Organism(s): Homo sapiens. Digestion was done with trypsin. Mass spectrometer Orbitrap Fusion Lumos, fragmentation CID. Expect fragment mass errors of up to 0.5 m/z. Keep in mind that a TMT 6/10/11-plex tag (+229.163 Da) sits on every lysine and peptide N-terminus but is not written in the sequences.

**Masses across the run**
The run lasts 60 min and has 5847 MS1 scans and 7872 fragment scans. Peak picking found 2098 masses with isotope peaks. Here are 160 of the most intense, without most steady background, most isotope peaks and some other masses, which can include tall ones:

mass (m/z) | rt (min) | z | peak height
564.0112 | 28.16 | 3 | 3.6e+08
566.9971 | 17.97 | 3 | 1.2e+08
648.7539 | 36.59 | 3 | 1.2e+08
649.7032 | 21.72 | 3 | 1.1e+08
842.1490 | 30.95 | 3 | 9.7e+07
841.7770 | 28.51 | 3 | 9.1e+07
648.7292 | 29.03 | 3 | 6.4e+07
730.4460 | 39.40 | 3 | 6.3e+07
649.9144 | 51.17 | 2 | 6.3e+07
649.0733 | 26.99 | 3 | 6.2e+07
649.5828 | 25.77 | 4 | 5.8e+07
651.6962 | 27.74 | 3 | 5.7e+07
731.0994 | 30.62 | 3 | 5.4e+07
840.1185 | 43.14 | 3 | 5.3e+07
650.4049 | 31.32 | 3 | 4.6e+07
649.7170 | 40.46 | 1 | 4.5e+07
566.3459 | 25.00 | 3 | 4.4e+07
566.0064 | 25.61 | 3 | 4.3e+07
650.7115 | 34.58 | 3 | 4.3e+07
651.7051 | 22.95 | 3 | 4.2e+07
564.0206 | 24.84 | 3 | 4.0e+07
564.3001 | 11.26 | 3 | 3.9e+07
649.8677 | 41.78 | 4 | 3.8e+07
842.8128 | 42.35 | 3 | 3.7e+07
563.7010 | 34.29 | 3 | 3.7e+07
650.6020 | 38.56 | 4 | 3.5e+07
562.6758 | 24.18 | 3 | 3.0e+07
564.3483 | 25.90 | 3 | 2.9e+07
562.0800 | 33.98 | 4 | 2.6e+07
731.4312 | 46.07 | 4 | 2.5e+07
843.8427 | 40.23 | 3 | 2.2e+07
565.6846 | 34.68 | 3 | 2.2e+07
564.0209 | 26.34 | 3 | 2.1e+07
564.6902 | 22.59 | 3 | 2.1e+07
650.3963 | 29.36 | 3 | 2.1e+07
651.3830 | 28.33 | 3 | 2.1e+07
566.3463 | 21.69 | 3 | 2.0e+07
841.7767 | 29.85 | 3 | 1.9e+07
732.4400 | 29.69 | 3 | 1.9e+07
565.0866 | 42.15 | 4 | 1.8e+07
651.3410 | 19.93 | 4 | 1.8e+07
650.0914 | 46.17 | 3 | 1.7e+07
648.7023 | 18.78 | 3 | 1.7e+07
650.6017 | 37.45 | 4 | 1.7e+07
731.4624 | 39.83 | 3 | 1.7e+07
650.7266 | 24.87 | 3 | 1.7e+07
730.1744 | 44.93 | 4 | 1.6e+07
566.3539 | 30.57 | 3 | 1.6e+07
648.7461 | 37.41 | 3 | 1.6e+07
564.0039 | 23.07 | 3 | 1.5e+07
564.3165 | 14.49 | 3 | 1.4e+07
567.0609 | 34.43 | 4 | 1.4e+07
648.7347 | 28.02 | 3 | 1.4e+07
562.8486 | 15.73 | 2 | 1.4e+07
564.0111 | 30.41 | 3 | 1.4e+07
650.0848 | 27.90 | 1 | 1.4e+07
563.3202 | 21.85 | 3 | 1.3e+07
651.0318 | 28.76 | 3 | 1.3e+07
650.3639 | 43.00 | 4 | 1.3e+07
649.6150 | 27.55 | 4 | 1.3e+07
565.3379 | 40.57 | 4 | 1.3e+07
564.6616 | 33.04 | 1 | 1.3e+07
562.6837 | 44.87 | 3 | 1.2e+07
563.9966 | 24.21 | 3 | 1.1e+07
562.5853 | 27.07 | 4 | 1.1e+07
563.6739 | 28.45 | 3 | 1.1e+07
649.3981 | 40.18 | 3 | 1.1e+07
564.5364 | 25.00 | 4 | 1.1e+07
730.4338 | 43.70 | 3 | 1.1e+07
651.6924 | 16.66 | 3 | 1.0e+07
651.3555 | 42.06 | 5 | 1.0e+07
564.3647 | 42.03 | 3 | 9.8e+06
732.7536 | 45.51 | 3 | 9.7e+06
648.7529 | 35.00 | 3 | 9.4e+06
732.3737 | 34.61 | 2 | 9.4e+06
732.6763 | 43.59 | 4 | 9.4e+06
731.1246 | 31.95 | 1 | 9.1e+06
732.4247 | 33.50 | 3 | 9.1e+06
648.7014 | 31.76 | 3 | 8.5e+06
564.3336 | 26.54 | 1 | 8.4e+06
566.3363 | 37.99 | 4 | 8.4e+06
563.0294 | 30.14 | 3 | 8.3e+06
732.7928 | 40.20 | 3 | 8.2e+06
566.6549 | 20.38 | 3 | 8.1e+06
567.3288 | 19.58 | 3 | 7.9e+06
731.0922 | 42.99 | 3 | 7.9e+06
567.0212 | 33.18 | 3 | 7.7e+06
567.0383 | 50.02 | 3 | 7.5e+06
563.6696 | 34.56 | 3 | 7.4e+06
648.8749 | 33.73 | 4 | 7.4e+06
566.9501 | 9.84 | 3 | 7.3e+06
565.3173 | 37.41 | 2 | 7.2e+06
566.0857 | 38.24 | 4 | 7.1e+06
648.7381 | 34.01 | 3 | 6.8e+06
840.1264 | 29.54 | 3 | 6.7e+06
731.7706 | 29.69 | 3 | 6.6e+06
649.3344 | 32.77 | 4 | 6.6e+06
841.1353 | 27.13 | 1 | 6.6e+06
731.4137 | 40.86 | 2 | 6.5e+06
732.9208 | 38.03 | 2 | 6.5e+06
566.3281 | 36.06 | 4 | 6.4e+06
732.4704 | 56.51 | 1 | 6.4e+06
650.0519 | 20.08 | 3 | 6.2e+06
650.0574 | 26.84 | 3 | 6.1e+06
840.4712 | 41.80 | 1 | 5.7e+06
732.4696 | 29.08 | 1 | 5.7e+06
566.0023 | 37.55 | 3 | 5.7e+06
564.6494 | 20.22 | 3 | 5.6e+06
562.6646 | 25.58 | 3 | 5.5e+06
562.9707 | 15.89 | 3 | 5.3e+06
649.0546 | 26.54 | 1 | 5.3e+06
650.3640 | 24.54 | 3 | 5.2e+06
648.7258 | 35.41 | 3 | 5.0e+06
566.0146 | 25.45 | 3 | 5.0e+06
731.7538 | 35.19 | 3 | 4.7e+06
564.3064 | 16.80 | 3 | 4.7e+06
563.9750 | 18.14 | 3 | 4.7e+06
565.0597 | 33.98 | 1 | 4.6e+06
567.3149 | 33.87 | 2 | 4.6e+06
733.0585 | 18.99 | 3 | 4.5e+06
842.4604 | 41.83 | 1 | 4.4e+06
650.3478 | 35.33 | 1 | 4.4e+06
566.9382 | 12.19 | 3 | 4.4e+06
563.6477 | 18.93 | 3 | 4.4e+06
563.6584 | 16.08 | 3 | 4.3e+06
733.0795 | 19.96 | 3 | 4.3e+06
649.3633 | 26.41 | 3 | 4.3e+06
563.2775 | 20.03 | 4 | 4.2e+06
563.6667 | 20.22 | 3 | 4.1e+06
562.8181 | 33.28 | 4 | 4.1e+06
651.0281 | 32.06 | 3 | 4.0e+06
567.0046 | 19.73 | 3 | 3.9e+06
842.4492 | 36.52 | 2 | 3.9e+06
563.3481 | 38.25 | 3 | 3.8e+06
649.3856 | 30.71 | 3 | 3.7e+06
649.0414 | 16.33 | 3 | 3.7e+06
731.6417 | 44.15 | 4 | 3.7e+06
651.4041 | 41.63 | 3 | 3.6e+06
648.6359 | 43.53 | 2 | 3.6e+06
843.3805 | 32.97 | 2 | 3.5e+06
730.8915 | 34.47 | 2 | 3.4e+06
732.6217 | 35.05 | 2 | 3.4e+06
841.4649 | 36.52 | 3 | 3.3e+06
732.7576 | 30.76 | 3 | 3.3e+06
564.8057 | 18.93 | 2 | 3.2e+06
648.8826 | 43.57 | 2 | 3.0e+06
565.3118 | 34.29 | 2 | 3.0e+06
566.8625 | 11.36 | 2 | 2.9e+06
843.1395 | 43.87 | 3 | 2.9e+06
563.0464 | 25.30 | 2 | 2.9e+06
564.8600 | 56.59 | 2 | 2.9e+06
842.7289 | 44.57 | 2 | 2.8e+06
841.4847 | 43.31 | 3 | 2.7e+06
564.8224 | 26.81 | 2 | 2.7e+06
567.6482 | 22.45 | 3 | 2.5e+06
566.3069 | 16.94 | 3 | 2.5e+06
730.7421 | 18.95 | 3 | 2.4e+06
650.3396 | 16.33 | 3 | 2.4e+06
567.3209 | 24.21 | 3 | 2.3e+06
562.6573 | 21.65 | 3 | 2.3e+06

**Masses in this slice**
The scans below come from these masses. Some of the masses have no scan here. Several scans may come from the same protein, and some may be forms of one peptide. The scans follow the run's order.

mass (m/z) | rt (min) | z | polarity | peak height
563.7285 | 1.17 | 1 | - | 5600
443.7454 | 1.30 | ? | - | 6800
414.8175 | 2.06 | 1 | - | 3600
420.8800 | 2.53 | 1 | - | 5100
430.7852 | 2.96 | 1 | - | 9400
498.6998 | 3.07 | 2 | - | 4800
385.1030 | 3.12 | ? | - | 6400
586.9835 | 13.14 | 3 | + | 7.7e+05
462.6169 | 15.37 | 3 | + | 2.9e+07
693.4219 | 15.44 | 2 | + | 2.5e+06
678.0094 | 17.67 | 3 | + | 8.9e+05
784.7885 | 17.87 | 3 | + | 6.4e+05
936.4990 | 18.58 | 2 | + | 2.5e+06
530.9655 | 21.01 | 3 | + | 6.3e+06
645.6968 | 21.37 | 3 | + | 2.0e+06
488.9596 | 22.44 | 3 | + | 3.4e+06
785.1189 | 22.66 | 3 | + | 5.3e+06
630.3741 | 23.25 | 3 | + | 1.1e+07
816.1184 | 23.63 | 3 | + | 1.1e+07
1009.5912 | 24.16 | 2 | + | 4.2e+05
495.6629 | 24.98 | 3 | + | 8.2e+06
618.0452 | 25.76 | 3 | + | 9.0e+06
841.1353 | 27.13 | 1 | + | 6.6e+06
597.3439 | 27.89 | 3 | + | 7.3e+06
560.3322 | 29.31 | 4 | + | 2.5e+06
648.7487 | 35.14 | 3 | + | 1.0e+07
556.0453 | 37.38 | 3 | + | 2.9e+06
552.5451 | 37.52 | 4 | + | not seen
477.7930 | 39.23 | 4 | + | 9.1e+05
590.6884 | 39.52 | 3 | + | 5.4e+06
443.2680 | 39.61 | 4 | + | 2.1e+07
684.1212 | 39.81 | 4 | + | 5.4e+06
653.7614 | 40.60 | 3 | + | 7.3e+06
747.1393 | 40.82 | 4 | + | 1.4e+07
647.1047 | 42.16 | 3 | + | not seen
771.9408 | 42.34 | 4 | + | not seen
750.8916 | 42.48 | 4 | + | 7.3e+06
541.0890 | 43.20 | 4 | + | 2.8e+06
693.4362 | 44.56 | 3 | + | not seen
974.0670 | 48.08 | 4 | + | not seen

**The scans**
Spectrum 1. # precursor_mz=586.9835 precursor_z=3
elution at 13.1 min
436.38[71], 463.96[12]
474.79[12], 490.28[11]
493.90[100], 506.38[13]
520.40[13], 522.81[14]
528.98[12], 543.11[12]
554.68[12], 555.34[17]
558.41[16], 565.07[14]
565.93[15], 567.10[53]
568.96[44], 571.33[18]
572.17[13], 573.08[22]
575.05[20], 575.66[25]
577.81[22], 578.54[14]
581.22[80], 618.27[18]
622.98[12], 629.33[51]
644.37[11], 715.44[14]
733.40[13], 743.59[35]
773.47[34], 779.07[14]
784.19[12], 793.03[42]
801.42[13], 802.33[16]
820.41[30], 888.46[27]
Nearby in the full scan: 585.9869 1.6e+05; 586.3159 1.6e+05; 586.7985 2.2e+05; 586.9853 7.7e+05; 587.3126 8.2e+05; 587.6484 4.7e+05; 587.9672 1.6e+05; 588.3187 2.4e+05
Matches: {"REEEDREVAAAVR": "very strong, 98%"}
From: E3 ubiquitin-protein ligase ZNF598 (ZNF598, Q86UK7)
Explained peaks: 715.44 is y7; 436.38 is y8++; 493.90 is y9++; 558.41 is y10++; 622.98 is y11++; 644.37 is b3; 773.47 is b4; 888.46 is b5; 522.81 is b6++; 743.59 is b11++; 793.03 is b12++; 581.22 is prec-H2O+++

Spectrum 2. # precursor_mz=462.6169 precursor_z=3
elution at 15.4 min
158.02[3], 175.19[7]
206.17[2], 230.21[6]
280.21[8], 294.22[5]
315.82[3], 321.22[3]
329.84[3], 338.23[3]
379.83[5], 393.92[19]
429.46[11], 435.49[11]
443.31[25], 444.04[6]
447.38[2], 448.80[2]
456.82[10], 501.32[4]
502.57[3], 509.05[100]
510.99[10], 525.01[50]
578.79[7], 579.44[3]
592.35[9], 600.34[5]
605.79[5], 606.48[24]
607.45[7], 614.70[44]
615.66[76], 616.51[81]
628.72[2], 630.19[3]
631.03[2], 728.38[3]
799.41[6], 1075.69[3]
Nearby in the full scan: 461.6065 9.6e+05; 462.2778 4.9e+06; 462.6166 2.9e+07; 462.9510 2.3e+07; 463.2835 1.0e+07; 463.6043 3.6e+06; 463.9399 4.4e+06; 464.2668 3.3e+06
Matches: {"KAQVYYR": "very strong, 99%"}
From: Endothelin-converting enzyme 1 (ECE1, P42892)
Explained peaks: 175.19 is y1; 338.23 is y2; 501.32 is y3; 600.34 is y4; 728.38 is y5; 799.41 is y6; 294.22 is b1++; 329.84 is b2++; 393.92 is b3++; 443.31 is b4++; 525.01 is b5++; 606.48 is b6++; 321.22 is y2-NH3; 456.82 is prec-H2O+++

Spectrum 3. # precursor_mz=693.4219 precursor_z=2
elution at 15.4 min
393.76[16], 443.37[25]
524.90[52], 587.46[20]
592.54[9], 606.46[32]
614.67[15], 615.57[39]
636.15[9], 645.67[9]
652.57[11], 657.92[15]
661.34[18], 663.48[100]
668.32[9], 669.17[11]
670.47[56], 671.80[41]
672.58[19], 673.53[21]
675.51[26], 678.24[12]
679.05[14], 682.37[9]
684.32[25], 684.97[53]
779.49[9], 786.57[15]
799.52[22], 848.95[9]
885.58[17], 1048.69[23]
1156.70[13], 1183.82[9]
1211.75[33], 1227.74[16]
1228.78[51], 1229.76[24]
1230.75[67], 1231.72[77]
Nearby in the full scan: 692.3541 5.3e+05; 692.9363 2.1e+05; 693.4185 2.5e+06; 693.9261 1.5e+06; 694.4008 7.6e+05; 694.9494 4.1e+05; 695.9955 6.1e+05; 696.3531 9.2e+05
The same neutral mass as scan 2, in a different charge state and at about the same time. Shared peaks include scan 2's b4++, b5++, b6++ and y6.
Matches: {"KAQVYYR": "strong, 95%"}
From: Endothelin-converting enzyme 1 (ECE1, P42892)
Explained peaks: 799.52 is y6; 587.46 is b1; 786.57 is b3; 885.58 is b4; 443.37 is b4++; 1048.69 is b5; 524.90 is b5++; 1211.75 is b6; 606.46 is b6++; 684.32 is prec-H2O++

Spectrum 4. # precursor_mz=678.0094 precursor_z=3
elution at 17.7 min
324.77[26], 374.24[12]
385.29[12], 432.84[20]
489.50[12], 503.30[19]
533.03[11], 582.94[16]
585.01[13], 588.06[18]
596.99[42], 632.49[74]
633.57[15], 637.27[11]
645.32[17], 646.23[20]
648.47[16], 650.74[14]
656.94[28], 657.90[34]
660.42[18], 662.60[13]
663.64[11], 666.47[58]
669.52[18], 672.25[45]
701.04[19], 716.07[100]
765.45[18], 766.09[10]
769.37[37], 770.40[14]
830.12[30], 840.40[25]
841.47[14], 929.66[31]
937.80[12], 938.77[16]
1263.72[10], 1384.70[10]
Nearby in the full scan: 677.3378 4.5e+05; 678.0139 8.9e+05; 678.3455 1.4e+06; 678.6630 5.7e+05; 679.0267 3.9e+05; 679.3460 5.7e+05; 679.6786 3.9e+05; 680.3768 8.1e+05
Matches: {"RFDSELSQAHEEAQR": "very strong, 99%"}
From: Unconventional myosin-XVIIIa (MYO18A, Q92614)
Explained peaks: 374.24 is y3; 503.30 is y4; 769.37 is y6; 385.29 is y6++; 840.40 is y7; 585.01 is y10++; 1384.70 is y12; 648.47 is b3; 324.77 is b3++; 432.84 is b5++; 489.50 is b6++; 533.03 is b7++; 596.99 is b8++; 1263.72 is b9; 632.49 is b9++; 701.04 is b10++; 765.45 is b11++; 830.12 is b12++; 929.66 is b14++; 588.06 is b8-H2O++; 672.25 is prec-H2O+++; 770.40 is y6 isotope; 841.47 is y7 isotope

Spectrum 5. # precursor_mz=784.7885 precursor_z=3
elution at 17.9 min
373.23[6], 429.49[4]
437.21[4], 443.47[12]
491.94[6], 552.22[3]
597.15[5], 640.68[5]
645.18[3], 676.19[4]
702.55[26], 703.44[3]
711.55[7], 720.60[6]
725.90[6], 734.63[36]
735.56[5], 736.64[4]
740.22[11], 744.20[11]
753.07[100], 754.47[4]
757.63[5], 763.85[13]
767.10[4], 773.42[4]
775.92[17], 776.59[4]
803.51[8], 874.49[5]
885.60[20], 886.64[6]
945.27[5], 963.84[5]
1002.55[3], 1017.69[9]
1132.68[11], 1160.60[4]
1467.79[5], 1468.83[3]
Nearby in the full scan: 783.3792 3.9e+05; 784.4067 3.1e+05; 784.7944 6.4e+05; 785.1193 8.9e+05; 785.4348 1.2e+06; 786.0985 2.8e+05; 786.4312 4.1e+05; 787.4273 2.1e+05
Matches: {"KVAQPPLSAQATGSGQPTR": "very strong, 99%"}
From: E3 ubiquitin-protein ligase ZNF598 (ZNF598, Q86UK7)
Explained peaks: 373.23 is y3; 702.55 is y7; 803.51 is y8; 874.49 is y9; 1002.55 is y10; 1160.60 is y12; 1467.79 is y15; 734.63 is y15++; 757.63 is b3; 885.60 is b4; 443.47 is b4++; 491.94 is b5++; 597.15 is b7++; 640.68 is b8++; 676.19 is b9++; 740.22 is b10++; 775.92 is b11++; 703.44 is y7 isotope; 886.64 is b4 isotope; 1468.83 is y15 isotope

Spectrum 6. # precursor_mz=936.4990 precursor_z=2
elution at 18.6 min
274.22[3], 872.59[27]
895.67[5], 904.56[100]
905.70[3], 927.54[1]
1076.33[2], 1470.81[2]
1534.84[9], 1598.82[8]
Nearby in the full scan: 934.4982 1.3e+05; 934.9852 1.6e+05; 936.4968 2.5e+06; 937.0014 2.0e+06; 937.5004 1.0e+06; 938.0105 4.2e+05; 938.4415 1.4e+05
Matches: {"FAM[Oxidation]KEM[Oxidation]GTPDVR": "weak, 60%", "anything else": "weak, 40%"}
From: Large ribosomal subunit protein eL31 (RPL31, P62899), if the peptide is right
Explained peaks: 274.22 is y2; 1598.82 is b10

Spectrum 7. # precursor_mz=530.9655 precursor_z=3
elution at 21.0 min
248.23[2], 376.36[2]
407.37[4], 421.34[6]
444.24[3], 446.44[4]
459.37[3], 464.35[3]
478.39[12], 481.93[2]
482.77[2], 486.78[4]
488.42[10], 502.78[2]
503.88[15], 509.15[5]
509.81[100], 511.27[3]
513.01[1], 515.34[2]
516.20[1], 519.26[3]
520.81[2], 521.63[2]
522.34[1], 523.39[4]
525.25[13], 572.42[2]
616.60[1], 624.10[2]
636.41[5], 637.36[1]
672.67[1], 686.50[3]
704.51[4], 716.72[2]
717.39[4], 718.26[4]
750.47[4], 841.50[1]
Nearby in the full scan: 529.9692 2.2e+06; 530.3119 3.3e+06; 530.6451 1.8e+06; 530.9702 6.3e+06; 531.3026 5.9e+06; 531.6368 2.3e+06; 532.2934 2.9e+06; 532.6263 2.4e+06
Matches: {"DLM[Oxidation]VHNIM[Oxidation]K": "very strong, 99%"}
From: Nucleolar protein 9 (NOP9, Q86U38)
Explained peaks: 376.36 is y1; 523.39 is y2; 636.41 is y3; 750.47 is y4; 444.24 is y5++; 704.51 is b4; 841.50 is b5; 421.34 is b5++; 478.39 is b6++; 686.50 is b4-H2O; 525.25 is prec-H2O+++; 637.36 is y3 isotope

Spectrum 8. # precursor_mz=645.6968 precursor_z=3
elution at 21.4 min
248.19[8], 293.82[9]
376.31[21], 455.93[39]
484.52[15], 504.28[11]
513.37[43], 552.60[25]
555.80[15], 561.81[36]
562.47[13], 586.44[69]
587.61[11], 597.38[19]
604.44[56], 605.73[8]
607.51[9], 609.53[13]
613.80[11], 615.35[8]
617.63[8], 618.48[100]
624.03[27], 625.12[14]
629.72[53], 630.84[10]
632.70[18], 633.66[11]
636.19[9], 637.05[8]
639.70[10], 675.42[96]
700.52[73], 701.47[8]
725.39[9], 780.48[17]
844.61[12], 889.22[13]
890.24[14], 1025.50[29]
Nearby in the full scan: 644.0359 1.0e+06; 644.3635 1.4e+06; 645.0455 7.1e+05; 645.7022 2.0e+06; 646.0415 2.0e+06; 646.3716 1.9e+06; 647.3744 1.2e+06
Matches: {"QHTEEGGGPLGGPLK": "very strong, 99%"}
From: tRNA dimethylallyltransferase (TRIT1, Q9H3H1)
Explained peaks: 376.31 is y1; 586.44 is y3; 293.82 is y3++; 700.52 is y5; 455.93 is y7++; 484.52 is y8++; 605.73 is y11++; 248.19 is b2++; 725.39 is b4; 1025.50 is b8; 561.81 is b9++; 618.48 is b10++; 675.42 is b12++; 609.53 is b10-H2O++; 780.48 is b14++ or y14-H2O++; 639.70 is prec-H2O+++; 587.61 is y3 isotope; 701.47 is y5 isotope

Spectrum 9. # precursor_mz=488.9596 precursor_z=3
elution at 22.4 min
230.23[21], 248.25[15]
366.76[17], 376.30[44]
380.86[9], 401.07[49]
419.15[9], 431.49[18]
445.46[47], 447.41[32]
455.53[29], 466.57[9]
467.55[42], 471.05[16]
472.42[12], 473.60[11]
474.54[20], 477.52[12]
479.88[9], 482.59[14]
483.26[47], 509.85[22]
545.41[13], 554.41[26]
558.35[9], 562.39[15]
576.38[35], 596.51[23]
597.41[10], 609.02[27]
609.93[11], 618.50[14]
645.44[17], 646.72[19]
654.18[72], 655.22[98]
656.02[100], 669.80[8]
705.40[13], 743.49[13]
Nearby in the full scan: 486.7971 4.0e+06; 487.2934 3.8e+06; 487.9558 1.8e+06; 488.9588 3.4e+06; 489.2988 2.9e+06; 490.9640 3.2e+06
Matches: {"RLNFEEAK": "very strong, 99%"}
From: Layilin (LAYN, Q6UX15)
Explained peaks: 376.30 is y1; 447.41 is y2; 576.38 is y3; 705.40 is y4; 380.86 is b4++; 445.46 is b5++; 509.85 is b6++; 545.41 is b7++; 558.35 is y3-H2O; 483.26 is prec-H2O+++

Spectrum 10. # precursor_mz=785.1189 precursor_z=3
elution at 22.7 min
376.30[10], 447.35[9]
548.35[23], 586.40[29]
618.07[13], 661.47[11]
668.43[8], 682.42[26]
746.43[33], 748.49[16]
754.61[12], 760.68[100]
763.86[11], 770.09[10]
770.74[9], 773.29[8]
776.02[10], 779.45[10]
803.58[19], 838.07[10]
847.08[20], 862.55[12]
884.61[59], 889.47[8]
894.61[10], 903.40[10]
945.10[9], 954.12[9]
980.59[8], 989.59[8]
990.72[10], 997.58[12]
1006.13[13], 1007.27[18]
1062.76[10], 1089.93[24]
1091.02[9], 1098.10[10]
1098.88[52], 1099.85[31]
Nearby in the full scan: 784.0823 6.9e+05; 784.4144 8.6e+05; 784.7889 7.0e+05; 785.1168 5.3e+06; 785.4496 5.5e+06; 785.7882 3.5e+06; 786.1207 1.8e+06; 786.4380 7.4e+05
Matches: {"IQDKQYEQNSLTAK": "very strong, 99%"}
From: Rho GTPase-activating protein 29 (ARHGAP29, Q52LW3)
Explained peaks: 376.30 is y1; 447.35 is y2; 548.35 is y3; 661.47 is y4; 748.49 is y5; 862.55 is y6; 990.72 is y7; 884.61 is y11++; 1006.13 is y13++; 586.40 is b3; 618.07 is b6++; 682.42 is b7++; 746.43 is b8++; 803.58 is b9++; 847.08 is b10++; 903.40 is b11++; 954.12 is b12++; 989.59 is b13++; 838.07 is b10-H2O++; 894.61 is b11-H2O++; 945.10 is b12-H2O++; 980.59 is b13-H2O++; 779.45 is prec-H2O+++

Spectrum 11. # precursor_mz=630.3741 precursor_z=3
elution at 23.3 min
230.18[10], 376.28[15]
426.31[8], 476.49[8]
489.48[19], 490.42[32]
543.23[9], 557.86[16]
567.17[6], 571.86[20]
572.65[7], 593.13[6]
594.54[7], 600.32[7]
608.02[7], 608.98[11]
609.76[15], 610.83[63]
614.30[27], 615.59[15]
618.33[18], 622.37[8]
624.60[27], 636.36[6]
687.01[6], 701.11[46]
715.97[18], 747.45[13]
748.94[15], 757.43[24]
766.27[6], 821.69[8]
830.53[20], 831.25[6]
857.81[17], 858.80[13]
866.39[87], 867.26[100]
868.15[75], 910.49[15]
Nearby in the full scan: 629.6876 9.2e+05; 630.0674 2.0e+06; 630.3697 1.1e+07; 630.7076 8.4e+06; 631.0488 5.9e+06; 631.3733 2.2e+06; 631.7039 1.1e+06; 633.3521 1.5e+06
Matches: {"YKTQYEELK": "very strong, 99%"}
From: Nucleoprotein TPR (TPR, P12270)
Explained peaks: 376.28 is y1; 489.48 is y2; 618.33 is y3; 747.45 is y4; 910.49 is y5; 426.31 is b3++; 490.42 is b4++; 571.86 is b5++; 636.36 is b6++; 701.11 is b7++; 757.43 is b8++; 600.32 is y3-H2O; 624.60 is prec-H2O+++

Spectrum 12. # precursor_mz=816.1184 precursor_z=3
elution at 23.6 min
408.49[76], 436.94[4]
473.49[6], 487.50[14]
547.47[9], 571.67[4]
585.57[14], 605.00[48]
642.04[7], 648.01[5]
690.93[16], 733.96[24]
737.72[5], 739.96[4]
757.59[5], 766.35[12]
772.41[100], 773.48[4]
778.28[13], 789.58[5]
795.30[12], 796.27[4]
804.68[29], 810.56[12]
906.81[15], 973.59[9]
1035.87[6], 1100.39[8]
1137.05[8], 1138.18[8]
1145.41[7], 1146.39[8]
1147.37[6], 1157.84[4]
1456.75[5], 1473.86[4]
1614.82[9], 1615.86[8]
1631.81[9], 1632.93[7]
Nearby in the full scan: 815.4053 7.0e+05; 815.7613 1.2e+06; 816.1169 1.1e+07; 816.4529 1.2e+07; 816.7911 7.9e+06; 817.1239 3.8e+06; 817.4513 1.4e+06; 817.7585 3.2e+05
Matches: {"KLDGTPVIKGDEEEDN": "very strong, 99%"}
From: Dynein axonemal light chain 1 (DNAL1, Q4LDG9)
Explained peaks: 1473.86 is y11; 737.72 is y11++; 1631.81 is y13; 408.49 is b3++; 436.94 is b4++; 973.59 is b5; 487.50 is b5++; 585.57 is b7++; 642.04 is b8++; 547.47 is b9+++; 906.81 is b11++; 605.00 is b11+++; 648.01 is b12+++; 1035.87 is b13++; 690.93 is b13+++; 1100.39 is b14++; 733.96 is b14+++; 1157.84 is b15++; 772.41 is b15+++; 1456.75 is y11-NH3; 1614.82 is y13-NH3; 1615.86 is y13-NH3 isotope; 1632.93 is y13 isotope

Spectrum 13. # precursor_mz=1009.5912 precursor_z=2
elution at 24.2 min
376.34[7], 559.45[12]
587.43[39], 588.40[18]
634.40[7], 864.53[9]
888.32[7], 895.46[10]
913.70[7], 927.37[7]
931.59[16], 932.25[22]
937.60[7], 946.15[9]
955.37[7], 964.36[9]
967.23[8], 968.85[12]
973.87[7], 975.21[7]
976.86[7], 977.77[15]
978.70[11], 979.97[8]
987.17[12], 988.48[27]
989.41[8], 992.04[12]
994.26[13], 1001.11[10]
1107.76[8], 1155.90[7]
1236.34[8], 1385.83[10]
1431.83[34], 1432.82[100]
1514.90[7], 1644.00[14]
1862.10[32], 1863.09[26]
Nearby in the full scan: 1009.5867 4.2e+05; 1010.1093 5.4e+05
Matches: {"KPVEELTEEEK": "very strong, 99%"}
From: Small ribosomal subunit protein uS7m (MRPS7, Q9Y2R9)
Explained peaks: 376.34 is y1; 634.40 is y3; 864.53 is y5; 977.77 is y6; 1431.83 is y10; 587.43 is b1; 895.46 is b4-NH3; 559.45 is a1; 588.40 is b1 isotope; 978.70 is y6 isotope

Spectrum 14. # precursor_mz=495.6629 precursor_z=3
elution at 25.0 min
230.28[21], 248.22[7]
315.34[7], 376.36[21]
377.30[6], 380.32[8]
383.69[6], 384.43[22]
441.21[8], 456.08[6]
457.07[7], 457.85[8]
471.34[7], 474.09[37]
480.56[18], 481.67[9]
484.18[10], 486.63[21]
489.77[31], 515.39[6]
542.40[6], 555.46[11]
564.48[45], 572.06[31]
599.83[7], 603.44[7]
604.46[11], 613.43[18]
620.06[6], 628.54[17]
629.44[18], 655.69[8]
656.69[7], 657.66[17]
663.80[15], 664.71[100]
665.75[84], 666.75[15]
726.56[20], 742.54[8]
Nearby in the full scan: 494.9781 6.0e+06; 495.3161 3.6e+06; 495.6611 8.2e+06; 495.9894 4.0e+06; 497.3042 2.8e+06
Matches: {"LQAALINRK": "very strong, 99%"}
From: Golgin subfamily B member 1 (GOLGB1, Q14789)
Explained peaks: 376.36 is y1; 380.32 is y4++; 572.06 is y8++; 471.34 is b2; 542.40 is b3; 613.43 is b4; 726.56 is b5; 555.46 is b8++; 515.39 is y2-NH3; 628.54 is y3-H2O; 629.44 is y3-NH3; 742.54 is y4-NH3; 489.77 is prec-H2O+++; 377.30 is y1 isotope

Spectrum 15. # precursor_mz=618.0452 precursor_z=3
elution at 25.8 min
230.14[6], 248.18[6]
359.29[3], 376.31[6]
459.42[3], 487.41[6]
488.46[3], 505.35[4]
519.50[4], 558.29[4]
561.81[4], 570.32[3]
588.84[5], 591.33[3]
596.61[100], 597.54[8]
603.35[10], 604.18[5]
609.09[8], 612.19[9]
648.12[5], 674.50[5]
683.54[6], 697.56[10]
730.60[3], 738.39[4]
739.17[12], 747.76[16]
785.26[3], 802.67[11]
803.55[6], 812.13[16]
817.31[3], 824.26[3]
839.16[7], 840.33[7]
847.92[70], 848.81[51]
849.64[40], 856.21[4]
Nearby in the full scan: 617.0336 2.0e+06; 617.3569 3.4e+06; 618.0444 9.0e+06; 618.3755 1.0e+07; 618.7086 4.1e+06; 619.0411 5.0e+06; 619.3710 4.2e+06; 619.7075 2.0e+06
Matches: {"EQAATFKLEK": "very strong, 99%"}
From: ATP-dependent RNA helicase DHX29 (DHX29, Q7Z478)
Explained peaks: 376.31 is y1; 505.35 is y2; 561.81 is y5++; 648.12 is y7++; 683.54 is y8++; 747.76 is y9++; 558.29 is b3; 739.17 is b9++; 603.35 is y6-H2O++; 609.09 is b7-H2O++; 459.42 is a2

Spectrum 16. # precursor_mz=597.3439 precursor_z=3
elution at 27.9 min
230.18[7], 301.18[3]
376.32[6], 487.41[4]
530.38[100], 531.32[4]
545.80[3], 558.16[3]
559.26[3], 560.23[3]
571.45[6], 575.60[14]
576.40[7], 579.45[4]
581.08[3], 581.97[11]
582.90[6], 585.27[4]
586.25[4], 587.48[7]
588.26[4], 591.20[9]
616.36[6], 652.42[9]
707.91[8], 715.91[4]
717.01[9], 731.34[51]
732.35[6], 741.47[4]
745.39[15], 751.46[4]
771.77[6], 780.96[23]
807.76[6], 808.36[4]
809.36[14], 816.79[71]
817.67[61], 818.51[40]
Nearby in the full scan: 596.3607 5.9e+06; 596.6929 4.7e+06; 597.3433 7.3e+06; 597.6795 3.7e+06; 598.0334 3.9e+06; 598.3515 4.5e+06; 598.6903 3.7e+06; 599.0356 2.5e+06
Matches: {"AWEDYYKK": "very strong, 98%"}
From: Far upstream element-binding protein 3 (FUBP3, Q96I24)
Explained peaks: 376.32 is y1; 530.38 is y4++; 652.42 is y6++; 745.39 is y7++; 301.18 is b1; 487.41 is b2; 616.36 is b3; 731.34 is b4; 707.91 is b7++; 732.35 is b4 isotope

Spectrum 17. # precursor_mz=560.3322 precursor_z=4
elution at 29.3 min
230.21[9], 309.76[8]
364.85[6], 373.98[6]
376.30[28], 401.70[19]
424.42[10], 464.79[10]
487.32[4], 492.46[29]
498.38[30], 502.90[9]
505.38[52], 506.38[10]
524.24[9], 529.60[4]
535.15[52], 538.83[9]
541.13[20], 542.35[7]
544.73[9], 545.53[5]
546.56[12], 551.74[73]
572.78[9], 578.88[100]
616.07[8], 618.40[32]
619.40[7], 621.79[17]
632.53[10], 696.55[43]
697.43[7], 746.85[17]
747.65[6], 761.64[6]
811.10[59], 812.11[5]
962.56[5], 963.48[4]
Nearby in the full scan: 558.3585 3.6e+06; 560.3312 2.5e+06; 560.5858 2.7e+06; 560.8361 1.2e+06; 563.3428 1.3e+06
Matches: {"LKESAEFQTQLEK": "very strong, 99%"}
From: Nucleoprotein TPR (TPR, P12270)
Explained peaks: 376.30 is y1; 505.38 is y2; 618.40 is y3; 309.76 is y3++; 373.98 is y4++; 424.42 is y5++; 632.53 is b7++; 696.55 is b8++; 746.85 is b9++; 811.10 is b10++; 487.32 is y2-H2O; 506.38 is y2 isotope; 619.40 is y3 isotope

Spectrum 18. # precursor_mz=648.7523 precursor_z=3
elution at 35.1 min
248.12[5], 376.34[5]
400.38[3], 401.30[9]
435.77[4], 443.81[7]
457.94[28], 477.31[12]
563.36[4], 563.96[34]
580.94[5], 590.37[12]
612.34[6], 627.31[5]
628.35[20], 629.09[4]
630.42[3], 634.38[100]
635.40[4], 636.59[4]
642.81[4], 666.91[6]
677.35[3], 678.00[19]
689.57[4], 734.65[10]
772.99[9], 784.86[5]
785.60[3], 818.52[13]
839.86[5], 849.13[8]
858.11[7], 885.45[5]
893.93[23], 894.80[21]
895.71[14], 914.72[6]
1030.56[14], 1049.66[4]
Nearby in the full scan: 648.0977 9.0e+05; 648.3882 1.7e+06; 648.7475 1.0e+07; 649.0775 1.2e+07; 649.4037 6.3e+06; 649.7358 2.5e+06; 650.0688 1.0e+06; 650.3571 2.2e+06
Matches: {"LKTLPDEVLTK": "very strong, 99%"}
From: Apoptosis inhibitor 5 (API5, Q9BZZ5)
Explained peaks: 376.34 is y1; 477.31 is y2; 590.37 is y3; 689.57 is y4; 818.52 is y5; 1030.56 is y7; 914.72 is b4; 457.94 is b4++; 563.96 is b6++; 628.35 is b7++; 678.00 is b8++; 734.65 is b9++; 401.30 is b3++ or y5-NH3++

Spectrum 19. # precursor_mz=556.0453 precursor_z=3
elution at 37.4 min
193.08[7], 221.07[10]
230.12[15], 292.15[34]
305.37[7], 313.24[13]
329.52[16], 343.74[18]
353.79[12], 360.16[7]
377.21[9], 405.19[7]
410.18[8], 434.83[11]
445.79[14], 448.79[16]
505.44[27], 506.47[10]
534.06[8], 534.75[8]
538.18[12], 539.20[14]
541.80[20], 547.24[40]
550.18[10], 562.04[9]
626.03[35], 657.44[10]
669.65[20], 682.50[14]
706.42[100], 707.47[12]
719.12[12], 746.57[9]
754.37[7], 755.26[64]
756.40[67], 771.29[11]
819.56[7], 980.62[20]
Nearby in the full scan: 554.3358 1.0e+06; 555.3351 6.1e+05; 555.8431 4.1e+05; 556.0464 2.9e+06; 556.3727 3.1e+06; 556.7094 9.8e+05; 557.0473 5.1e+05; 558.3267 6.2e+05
Matches: {"VKPLLLQLQR": "very strong, 99%"}
From: Cullin-7 (CUL7, Q14999)
Explained peaks: 657.44 is y5; 329.52 is y5++; 980.62 is y8; 669.65 is y9++; 343.74 is b2++; 448.79 is b4++; 505.44 is b5++; 562.04 is b6++; 626.03 is b7++; 682.50 is b8++; 746.57 is b9++; 550.18 is prec-H2O+++

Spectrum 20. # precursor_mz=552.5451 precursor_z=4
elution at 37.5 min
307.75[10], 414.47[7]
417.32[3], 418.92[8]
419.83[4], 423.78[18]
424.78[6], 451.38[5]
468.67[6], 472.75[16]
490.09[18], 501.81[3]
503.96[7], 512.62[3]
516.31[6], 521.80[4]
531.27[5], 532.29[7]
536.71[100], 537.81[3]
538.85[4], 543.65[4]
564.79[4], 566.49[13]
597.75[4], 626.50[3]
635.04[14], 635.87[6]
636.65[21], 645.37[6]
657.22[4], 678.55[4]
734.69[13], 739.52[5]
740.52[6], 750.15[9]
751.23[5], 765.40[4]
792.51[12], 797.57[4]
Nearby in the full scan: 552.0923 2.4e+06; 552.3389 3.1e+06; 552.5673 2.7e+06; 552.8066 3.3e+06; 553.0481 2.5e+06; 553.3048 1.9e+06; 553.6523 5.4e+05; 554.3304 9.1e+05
Matches: {"RLDLFQEHM[Oxidation]FEVLER": "very strong, 99%"}
From: Protein polybromo-1 (PBRM1, Q86U86)
Explained peaks: 417.32 is y3; 516.31 is y4; 645.37 is y5; 792.51 is y6; 538.85 is y8++; 797.57 is y12++; 307.75 is b3++; 566.49 is b7++; 635.04 is b8++; 423.78 is b8+++; 472.75 is b9+++

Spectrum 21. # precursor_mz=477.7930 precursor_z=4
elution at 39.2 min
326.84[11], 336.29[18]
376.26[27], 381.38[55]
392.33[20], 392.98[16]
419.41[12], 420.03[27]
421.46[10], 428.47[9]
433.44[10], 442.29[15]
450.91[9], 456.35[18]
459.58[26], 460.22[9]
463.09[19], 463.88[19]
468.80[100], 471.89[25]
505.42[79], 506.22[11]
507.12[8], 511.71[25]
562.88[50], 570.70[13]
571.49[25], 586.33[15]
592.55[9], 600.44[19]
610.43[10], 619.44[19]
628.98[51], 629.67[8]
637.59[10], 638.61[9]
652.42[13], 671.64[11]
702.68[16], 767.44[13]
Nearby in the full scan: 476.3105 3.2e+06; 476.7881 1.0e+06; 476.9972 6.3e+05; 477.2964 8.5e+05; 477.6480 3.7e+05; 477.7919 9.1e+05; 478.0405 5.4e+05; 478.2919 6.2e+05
Matches: {"LQEALKDFEK": "very strong, 99%"}
From: Serine/threonine-protein phosphatase 4 regulatory subunit 2 (PPP4R2, Q9NY27)
Explained peaks: 376.26 is y1; 505.42 is y2; 652.42 is y3; 326.84 is y3++; 767.44 is y4; 562.88 is y5++; 619.44 is y6++; 600.44 is b3; 392.98 is b5++; 571.49 is b6++; 628.98 is b7++; 702.68 is b8++; 506.22 is y2 isotope

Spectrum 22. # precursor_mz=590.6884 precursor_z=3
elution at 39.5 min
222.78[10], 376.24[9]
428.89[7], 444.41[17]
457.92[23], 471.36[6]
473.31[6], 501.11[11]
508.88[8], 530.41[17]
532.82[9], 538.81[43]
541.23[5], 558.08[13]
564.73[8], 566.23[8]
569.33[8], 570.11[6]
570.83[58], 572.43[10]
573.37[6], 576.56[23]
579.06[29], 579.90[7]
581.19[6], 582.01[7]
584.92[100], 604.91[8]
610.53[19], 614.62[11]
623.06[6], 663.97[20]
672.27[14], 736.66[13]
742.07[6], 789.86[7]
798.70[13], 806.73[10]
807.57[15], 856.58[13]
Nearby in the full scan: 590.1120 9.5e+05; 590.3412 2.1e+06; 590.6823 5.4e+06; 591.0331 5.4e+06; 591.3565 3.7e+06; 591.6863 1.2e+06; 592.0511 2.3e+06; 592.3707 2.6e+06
Matches: {"VRELELELDRLR": "very strong, 98%"}
From: Protein HEXIM1 (HEXIM1, O94992)
Explained peaks: 444.41 is y3; 222.78 is y3++; 672.27 is y5; 457.92 is y7++; 579.06 is y9++; 614.62 is b3; 856.58 is b5; 428.89 is b5++; 663.97 is b9++; 742.07 is b10++; 798.70 is b11++; 532.82 is b11+++; 584.92 is prec-H2O+++

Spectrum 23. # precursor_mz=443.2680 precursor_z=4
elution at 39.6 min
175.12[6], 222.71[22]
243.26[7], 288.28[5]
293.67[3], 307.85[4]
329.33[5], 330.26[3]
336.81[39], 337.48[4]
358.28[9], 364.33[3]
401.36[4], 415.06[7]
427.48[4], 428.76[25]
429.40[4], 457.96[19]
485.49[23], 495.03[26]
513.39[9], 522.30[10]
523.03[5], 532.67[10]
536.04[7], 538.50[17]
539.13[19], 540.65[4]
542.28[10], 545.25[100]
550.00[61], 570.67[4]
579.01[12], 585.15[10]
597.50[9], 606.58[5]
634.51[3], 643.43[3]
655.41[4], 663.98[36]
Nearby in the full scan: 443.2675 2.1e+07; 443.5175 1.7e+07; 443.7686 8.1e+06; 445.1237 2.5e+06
The same neutral mass as scan 22, in a different charge state and at about the same time. Recurring here: that scan's b5++, b9++, y3++, y7++ and y9++.
Matches: {"VRELELELDRLR": "very strong, 99%"}
From: Protein HEXIM1 (HEXIM1, O94992)
Explained peaks: 175.12 is y1; 288.28 is y2; 222.71 is y3++; 336.81 is y5++; 401.36 is y6++; 457.96 is y7++; 522.30 is y8++; 579.01 is y9++; 643.43 is y10++; 329.33 is b1; 243.26 is b2++; 307.85 is b3++; 364.33 is b4++; 428.76 is b5++; 550.00 is b7++; 606.58 is b8++; 663.98 is b9++; 495.03 is b10+++; 542.28 is y4-NH3; 513.39 is y8-H2O++; 485.49 is b2 or b6++; 597.50 is b3-NH3 or b8-H2O++

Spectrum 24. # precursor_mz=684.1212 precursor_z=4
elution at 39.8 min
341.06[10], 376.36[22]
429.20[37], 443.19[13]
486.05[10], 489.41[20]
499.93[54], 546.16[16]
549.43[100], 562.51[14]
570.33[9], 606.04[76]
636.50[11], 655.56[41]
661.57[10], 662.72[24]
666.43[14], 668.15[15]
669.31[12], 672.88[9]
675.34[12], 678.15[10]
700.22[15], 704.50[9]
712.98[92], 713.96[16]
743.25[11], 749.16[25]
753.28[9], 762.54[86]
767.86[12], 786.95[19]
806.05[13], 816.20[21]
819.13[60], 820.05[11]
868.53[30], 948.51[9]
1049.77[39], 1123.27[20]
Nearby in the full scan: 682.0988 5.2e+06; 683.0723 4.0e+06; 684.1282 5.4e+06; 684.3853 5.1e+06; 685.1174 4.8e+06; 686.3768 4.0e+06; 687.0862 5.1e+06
Matches: {"HM[Oxidation]IEEIVLVDDASERDFLK": "very strong, 99%"}
From: Polypeptide N-acetylgalactosaminyltransferase 1 (GALNT1, Q10472)
Explained peaks: 376.36 is y1; 489.41 is y2; 636.50 is y3; 562.51 is y7++; 762.54 is y11++; 819.13 is y12++; 868.53 is y13++; 443.19 is b5++; 499.93 is b6++; 549.43 is b7++; 606.04 is b8++; 806.05 is b12++; 1049.77 is b16++; 700.22 is b16+++; 1123.27 is b17++; 786.95 is b18+++; 655.56 is y9++ or b9++; 712.98 is y10++ or b10++

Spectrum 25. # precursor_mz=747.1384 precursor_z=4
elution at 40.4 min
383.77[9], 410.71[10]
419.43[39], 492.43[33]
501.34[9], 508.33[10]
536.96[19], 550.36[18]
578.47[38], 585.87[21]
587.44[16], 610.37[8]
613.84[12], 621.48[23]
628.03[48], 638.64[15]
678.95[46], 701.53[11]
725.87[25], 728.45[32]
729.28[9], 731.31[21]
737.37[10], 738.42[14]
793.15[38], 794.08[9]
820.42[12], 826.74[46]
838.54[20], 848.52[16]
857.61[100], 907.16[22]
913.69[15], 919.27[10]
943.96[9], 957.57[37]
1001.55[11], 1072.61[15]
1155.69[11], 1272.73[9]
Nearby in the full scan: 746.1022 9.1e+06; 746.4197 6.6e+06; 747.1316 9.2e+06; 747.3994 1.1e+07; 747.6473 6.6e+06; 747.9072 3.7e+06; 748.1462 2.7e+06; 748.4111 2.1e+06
Matches: {"GFGFVTYATVEEVDAAM[Oxidation]N[Deamidated]ARPHK": "very strong, 99%"}
From: Heterogeneous nuclear ribonucleoprotein A1 (HNRNPA1, P09651) (or a close relative)
Explained peaks: 610.37 is y3; 383.77 is y4++; 419.43 is y5++; 550.36 is y7++; 585.87 is y8++; 678.95 is y10++; 728.45 is y11++; 793.15 is y12++; 857.61 is y13++; 907.16 is y14++; 957.57 is y15++; 737.37 is b5; 838.54 is b6; 1001.55 is b7; 1072.61 is b8; 536.96 is b8++; 1272.73 is b10; 701.53 is b11++; 943.96 is b16++; 848.52 is y13-H2O++; 1155.69 is b9-H2O; 820.42 is b6-H2O or y5-NH3

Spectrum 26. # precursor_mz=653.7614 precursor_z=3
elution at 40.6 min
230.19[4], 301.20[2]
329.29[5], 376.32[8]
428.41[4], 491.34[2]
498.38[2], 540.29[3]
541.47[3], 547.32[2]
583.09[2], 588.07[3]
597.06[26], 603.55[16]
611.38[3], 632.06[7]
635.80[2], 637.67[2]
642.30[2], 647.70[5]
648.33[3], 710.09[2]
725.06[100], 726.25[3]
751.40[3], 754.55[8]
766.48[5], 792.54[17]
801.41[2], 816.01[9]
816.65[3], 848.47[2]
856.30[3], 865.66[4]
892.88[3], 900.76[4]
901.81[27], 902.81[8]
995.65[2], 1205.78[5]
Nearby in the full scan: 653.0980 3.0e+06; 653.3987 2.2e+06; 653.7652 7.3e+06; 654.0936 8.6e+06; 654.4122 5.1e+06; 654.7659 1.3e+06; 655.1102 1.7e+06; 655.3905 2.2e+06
Matches: {"VVINVPIFKDK": "very strong, 99%"}
From: Glutamate--cysteine ligase catalytic subunit (GCLC, P48506)
Explained peaks: 376.32 is y1; 491.34 is y2; 995.65 is y4; 498.38 is y4++; 1205.78 is y6; 603.55 is y6++; 710.09 is y8++; 766.48 is y9++; 816.01 is y10++; 329.29 is b1; 428.41 is b2; 541.47 is b3; 754.55 is b5; 792.54 is b10++

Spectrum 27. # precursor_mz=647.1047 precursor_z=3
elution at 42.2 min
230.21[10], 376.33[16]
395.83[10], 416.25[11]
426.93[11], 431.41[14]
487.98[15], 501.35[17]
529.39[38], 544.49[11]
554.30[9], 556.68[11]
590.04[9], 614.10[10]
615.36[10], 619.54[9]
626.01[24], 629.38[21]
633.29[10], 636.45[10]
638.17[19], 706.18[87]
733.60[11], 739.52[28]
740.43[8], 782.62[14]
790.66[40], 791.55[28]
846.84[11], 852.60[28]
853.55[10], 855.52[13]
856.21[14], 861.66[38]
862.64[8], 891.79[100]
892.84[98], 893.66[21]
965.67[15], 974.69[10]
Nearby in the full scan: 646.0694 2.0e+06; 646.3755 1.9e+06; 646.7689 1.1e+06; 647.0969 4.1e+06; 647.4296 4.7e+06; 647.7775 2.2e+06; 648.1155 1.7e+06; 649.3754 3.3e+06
Matches: {"EGIPLIILAGKK": "very strong, 99%"}
From: Iron-responsive element-binding protein 2 (IREB2, P48200)
Explained peaks: 376.33 is y1; 733.60 is y2; 790.66 is y3; 395.83 is y3++; 861.66 is y4; 431.41 is y4++; 974.69 is y5; 487.98 is y5++; 544.49 is y6++; 706.18 is y9++; 416.25 is b2; 529.39 is b3; 739.52 is b5; 852.60 is b6; 426.93 is b6++; 965.67 is b7; 782.62 is b11++; 501.35 is a3; 740.43 is b5 isotope; 853.55 is b6 isotope; 862.64 is y4 isotope

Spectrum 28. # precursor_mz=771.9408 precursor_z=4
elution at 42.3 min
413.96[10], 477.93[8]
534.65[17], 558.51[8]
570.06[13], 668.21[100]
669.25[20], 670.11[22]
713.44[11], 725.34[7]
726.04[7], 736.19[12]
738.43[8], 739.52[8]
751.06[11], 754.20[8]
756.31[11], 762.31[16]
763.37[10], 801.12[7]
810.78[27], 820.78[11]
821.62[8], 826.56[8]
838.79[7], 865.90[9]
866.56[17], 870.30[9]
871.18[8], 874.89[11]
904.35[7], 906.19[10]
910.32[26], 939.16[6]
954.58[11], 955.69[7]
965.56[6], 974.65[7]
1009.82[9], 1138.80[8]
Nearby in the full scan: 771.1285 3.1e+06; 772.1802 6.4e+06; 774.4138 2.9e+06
Matches: {"QLEILQLAQAQGLDPPTHHFELK": "very strong, 99%"}
From: Coiled-coil and C2 domain-containing protein 1B (CC2D1B, Q5T0F9)
Explained peaks: 668.21 is y9++; 810.78 is y12++; 874.89 is y13++; 910.32 is y14++; 1009.82 is y16++; 713.44 is b4; 826.56 is b5; 413.96 is b5++; 954.58 is b6; 477.93 is b6++; 1138.80 is b8; 762.31 is b12++; 955.69 is b6 isotope

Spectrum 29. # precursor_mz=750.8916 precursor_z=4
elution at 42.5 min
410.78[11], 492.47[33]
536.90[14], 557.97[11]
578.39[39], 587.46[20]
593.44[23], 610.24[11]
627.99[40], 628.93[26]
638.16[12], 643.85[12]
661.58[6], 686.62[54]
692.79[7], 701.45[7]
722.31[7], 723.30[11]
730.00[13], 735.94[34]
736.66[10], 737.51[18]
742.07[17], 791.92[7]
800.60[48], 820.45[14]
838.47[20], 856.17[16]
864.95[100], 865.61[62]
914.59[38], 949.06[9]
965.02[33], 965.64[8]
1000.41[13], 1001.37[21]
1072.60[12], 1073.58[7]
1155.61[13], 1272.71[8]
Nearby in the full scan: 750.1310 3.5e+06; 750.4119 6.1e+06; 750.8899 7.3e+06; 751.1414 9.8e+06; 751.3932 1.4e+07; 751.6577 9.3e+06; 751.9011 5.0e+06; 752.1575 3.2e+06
Relative to scan 25, this peptide measures about 15.01 Da heavier. Recurring here: that scan's b5, b6, b7, b8, b8++, b10 and b11++. Moved by the same mass, divided by the ion's charge: that scan's y7++ to 557.97, y10++ to 686.62, y11++ to 735.94, y12++ to 800.60, y13++ to 864.95.
Matches: {"GFGFVTYATVEEVDAAM[Dioxidation]NARPHK": "moderate, 70%", "anything else": "very weak, 30%"}
From: Heterogeneous nuclear ribonucleoprotein A1 (HNRNPA1, P09651) (or a close relative), if the peptide is right
Explained peaks: 557.97 is y7++; 686.62 is y10++; 735.94 is y11++; 800.60 is y12++; 864.95 is y13++; 914.59 is y14++; 965.02 is y15++; 643.85 is y15+++; 1000.41 is y16++; 737.51 is b5; 838.47 is b6; 1001.37 is b7; 1072.60 is b8; 536.90 is b8++; 587.46 is b9++; 1272.71 is b10; 701.45 is b11++; 856.17 is y13-H2O++; 1155.61 is b9-H2O; 593.44 is y8++ or y3-NH3; 610.24 is y3 or y14+++; 820.45 is b6-H2O or y5-NH3; 1073.58 is b8 isotope

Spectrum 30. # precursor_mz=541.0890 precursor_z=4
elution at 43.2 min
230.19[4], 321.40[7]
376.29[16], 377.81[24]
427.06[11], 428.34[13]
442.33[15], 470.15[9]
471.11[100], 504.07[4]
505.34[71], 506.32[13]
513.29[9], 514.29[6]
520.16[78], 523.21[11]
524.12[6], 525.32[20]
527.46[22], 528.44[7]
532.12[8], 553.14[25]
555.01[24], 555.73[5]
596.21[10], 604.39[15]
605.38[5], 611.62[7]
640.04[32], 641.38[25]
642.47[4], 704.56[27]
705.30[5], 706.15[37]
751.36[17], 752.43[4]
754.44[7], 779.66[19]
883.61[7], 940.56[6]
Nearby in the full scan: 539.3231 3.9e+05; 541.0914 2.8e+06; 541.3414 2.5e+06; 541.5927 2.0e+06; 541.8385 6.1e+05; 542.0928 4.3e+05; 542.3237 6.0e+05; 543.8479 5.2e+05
Matches: {"VLQALEGLKM[Oxidation]VEK": "very strong, 99%"}
From: Small ribosomal subunit protein eS19 (RPS19, P39019)
Explained peaks: 376.29 is y1; 505.34 is y2; 604.39 is y3; 751.36 is y4; 555.01 is y5++; 640.04 is y7++; 427.06 is y7+++; 704.56 is y8++; 470.15 is y8+++; 641.38 is b4; 754.44 is b5; 377.81 is b5++; 883.61 is b6; 940.56 is b7; 471.11 is b7++; 527.46 is b8++; 706.15 is b9++; 779.66 is b10++; 442.33 is b2 or b6++; 506.32 is y2 isotope; 605.38 is y3 isotope; 642.47 is b4 isotope; 752.43 is y4 isotope

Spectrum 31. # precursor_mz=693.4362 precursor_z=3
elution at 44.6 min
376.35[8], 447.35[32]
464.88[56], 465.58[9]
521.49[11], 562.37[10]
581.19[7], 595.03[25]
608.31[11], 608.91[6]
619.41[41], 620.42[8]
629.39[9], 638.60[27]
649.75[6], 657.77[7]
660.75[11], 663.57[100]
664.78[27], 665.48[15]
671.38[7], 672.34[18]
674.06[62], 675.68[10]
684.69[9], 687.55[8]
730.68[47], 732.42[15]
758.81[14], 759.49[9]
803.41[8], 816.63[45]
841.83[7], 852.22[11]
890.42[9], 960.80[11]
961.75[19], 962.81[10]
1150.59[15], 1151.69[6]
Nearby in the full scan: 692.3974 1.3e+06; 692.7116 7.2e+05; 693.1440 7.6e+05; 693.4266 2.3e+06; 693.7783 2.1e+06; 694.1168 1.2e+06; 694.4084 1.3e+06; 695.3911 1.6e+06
Matches: {"IKLDLFSALGDAK": "very strong, 99%"}
From: Macoilin (MACO1, Q8N5G2)
Explained peaks: 376.35 is y1; 447.35 is y2; 562.37 is y3; 619.41 is y4; 732.42 is y5; 803.41 is y6; 890.42 is y7; 1150.59 is y9; 464.88 is b4++; 521.49 is b5++; 595.03 is b6++; 638.60 is b7++; 674.06 is b8++; 730.68 is b9++; 758.81 is b10++; 816.63 is b11++; 852.22 is b12++; 629.39 is b7-H2O++; 687.55 is prec-H2O+++; 620.42 is y4 isotope; 1151.69 is y9 isotope

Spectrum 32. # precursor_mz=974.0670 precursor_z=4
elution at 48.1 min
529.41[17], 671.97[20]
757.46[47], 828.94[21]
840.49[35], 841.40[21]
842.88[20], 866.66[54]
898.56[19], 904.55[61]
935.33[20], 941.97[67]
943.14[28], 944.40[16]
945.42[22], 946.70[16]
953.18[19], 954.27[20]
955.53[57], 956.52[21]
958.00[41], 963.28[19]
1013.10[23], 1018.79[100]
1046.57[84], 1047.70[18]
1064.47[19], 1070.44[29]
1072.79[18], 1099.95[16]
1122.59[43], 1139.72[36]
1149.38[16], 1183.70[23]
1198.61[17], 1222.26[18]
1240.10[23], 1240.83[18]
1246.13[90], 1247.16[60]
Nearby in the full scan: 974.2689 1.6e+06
Matches: {"ALDIDVEKLTQAELEKLLLDDSFETK": "very strong, 99%"}
From: Phosphatidylinositol 4-phosphate 3-kinase C2 domain-containing subunit alpha (PIK3C2A, O00443)
Explained peaks: 840.49 is y5; 955.53 is y6; 1070.44 is y7; 1183.70 is y8; 1046.57 is y21+++; 1122.59 is y23+++; 1198.61 is y25+++; 529.41 is b3; 757.46 is b5; 671.97 is b8++; 1064.47 is b15++; 828.94 is b16+++; 866.66 is b17+++; 904.55 is b18+++; 941.97 is b19+++; 1018.79 is b21+++; 1139.72 is b24+++; 841.40 is y5 isotope; 956.52 is y6 isotope

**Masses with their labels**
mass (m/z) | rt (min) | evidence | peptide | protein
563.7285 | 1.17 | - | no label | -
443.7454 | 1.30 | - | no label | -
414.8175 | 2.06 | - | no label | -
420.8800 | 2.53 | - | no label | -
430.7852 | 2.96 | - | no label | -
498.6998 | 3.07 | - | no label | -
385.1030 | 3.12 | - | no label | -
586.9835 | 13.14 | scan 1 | REEEDREVAAAVR | ZNF598
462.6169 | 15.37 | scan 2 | KAQVYYR | ECE1
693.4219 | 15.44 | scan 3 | KAQVYYR | ECE1
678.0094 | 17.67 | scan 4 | RFDSELSQAHEEAQR | MYO18A
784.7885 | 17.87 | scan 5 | KVAQPPLSAQATGSGQPTR | ZNF598
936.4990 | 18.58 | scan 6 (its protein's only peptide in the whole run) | FAM[Oxidation]KEM[Oxidation]GTPDVR (uncertain) | RPL31, if the peptide is right (rests on one peptide)
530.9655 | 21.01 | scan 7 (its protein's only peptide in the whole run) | DLM[Oxidation]VHNIM[Oxidation]K | NOP9 (rests on one peptide)
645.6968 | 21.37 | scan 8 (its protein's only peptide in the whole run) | QHTEEGGGPLGGPLK | TRIT1 (rests on one peptide)
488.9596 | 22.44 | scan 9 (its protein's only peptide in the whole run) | RLNFEEAK | LAYN (rests on one peptide)
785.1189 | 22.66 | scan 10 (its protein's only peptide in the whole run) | IQDKQYEQNSLTAK | ARHGAP29 (rests on one peptide)
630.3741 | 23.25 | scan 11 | YKTQYEELK | TPR
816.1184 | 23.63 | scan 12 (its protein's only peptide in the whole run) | KLDGTPVIKGDEEEDN | DNAL1 (rests on one peptide)
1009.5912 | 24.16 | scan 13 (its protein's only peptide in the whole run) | KPVEELTEEEK | MRPS7 (rests on one peptide)
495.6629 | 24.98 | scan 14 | LQAALINRK | GOLGB1
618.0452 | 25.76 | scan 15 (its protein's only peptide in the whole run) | EQAATFKLEK | DHX29 (rests on one peptide)
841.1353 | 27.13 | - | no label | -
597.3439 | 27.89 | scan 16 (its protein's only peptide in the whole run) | AWEDYYKK | FUBP3 (rests on one peptide)
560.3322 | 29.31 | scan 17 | LKESAEFQTQLEK | TPR
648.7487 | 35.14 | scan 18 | LKTLPDEVLTK | API5
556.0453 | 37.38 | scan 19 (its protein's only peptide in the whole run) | VKPLLLQLQR | CUL7 (rests on one peptide)
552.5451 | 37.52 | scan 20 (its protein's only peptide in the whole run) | RLDLFQEHM[Oxidation]FEVLER | PBRM1 (rests on one peptide)
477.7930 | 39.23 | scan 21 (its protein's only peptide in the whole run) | LQEALKDFEK | PPP4R2 (rests on one peptide)
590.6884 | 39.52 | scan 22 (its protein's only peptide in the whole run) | VRELELELDRLR | HEXIM1 (rests on one peptide)
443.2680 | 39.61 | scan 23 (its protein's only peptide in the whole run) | VRELELELDRLR | HEXIM1 (rests on one peptide)
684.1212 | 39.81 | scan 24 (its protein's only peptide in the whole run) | HM[Oxidation]IEEIVLVDDASERDFLK | GALNT1 (rests on one peptide)
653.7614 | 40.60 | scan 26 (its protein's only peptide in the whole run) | VVINVPIFKDK | GCLC (rests on one peptide)
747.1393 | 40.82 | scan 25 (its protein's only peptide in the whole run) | GFGFVTYATVEEVDAAM[Oxidation]N[Deamidated]ARPHK | HNRNPA1 (or a close relative) (rests on one peptide)
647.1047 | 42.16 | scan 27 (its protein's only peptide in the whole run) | EGIPLIILAGKK | IREB2 (rests on one peptide)
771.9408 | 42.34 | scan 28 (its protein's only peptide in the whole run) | QLEILQLAQAQGLDPPTHHFELK | CC2D1B (rests on one peptide)
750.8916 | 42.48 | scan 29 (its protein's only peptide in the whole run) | GFGFVTYATVEEVDAAM[Dioxidation]NARPHK (uncertain) | HNRNPA1 (or a close relative), if the peptide is right (rests on one peptide)
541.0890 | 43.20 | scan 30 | VLQALEGLKM[Oxidation]VEK | RPS19
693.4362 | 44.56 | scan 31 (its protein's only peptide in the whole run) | IKLDLFSALGDAK | MACO1 (rests on one peptide)
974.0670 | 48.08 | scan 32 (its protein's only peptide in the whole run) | ALDIDVEKLTQAELEKLLLDDSFETK | PIK3C2A (rests on one peptide)

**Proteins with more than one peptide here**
- Scans 1 and 5: 2 peptides of E3 ubiquitin-protein ligase ZNF598 (ZNF598, Q86UK7). These scans cover residues 338-350 and 515-533 of its 904 residues.
- Scans 11 and 17: 2 peptides of Nucleoprotein TPR (TPR, P12270). These scans cover residues 994-1006 and 1441-1449 of its 2363 residues.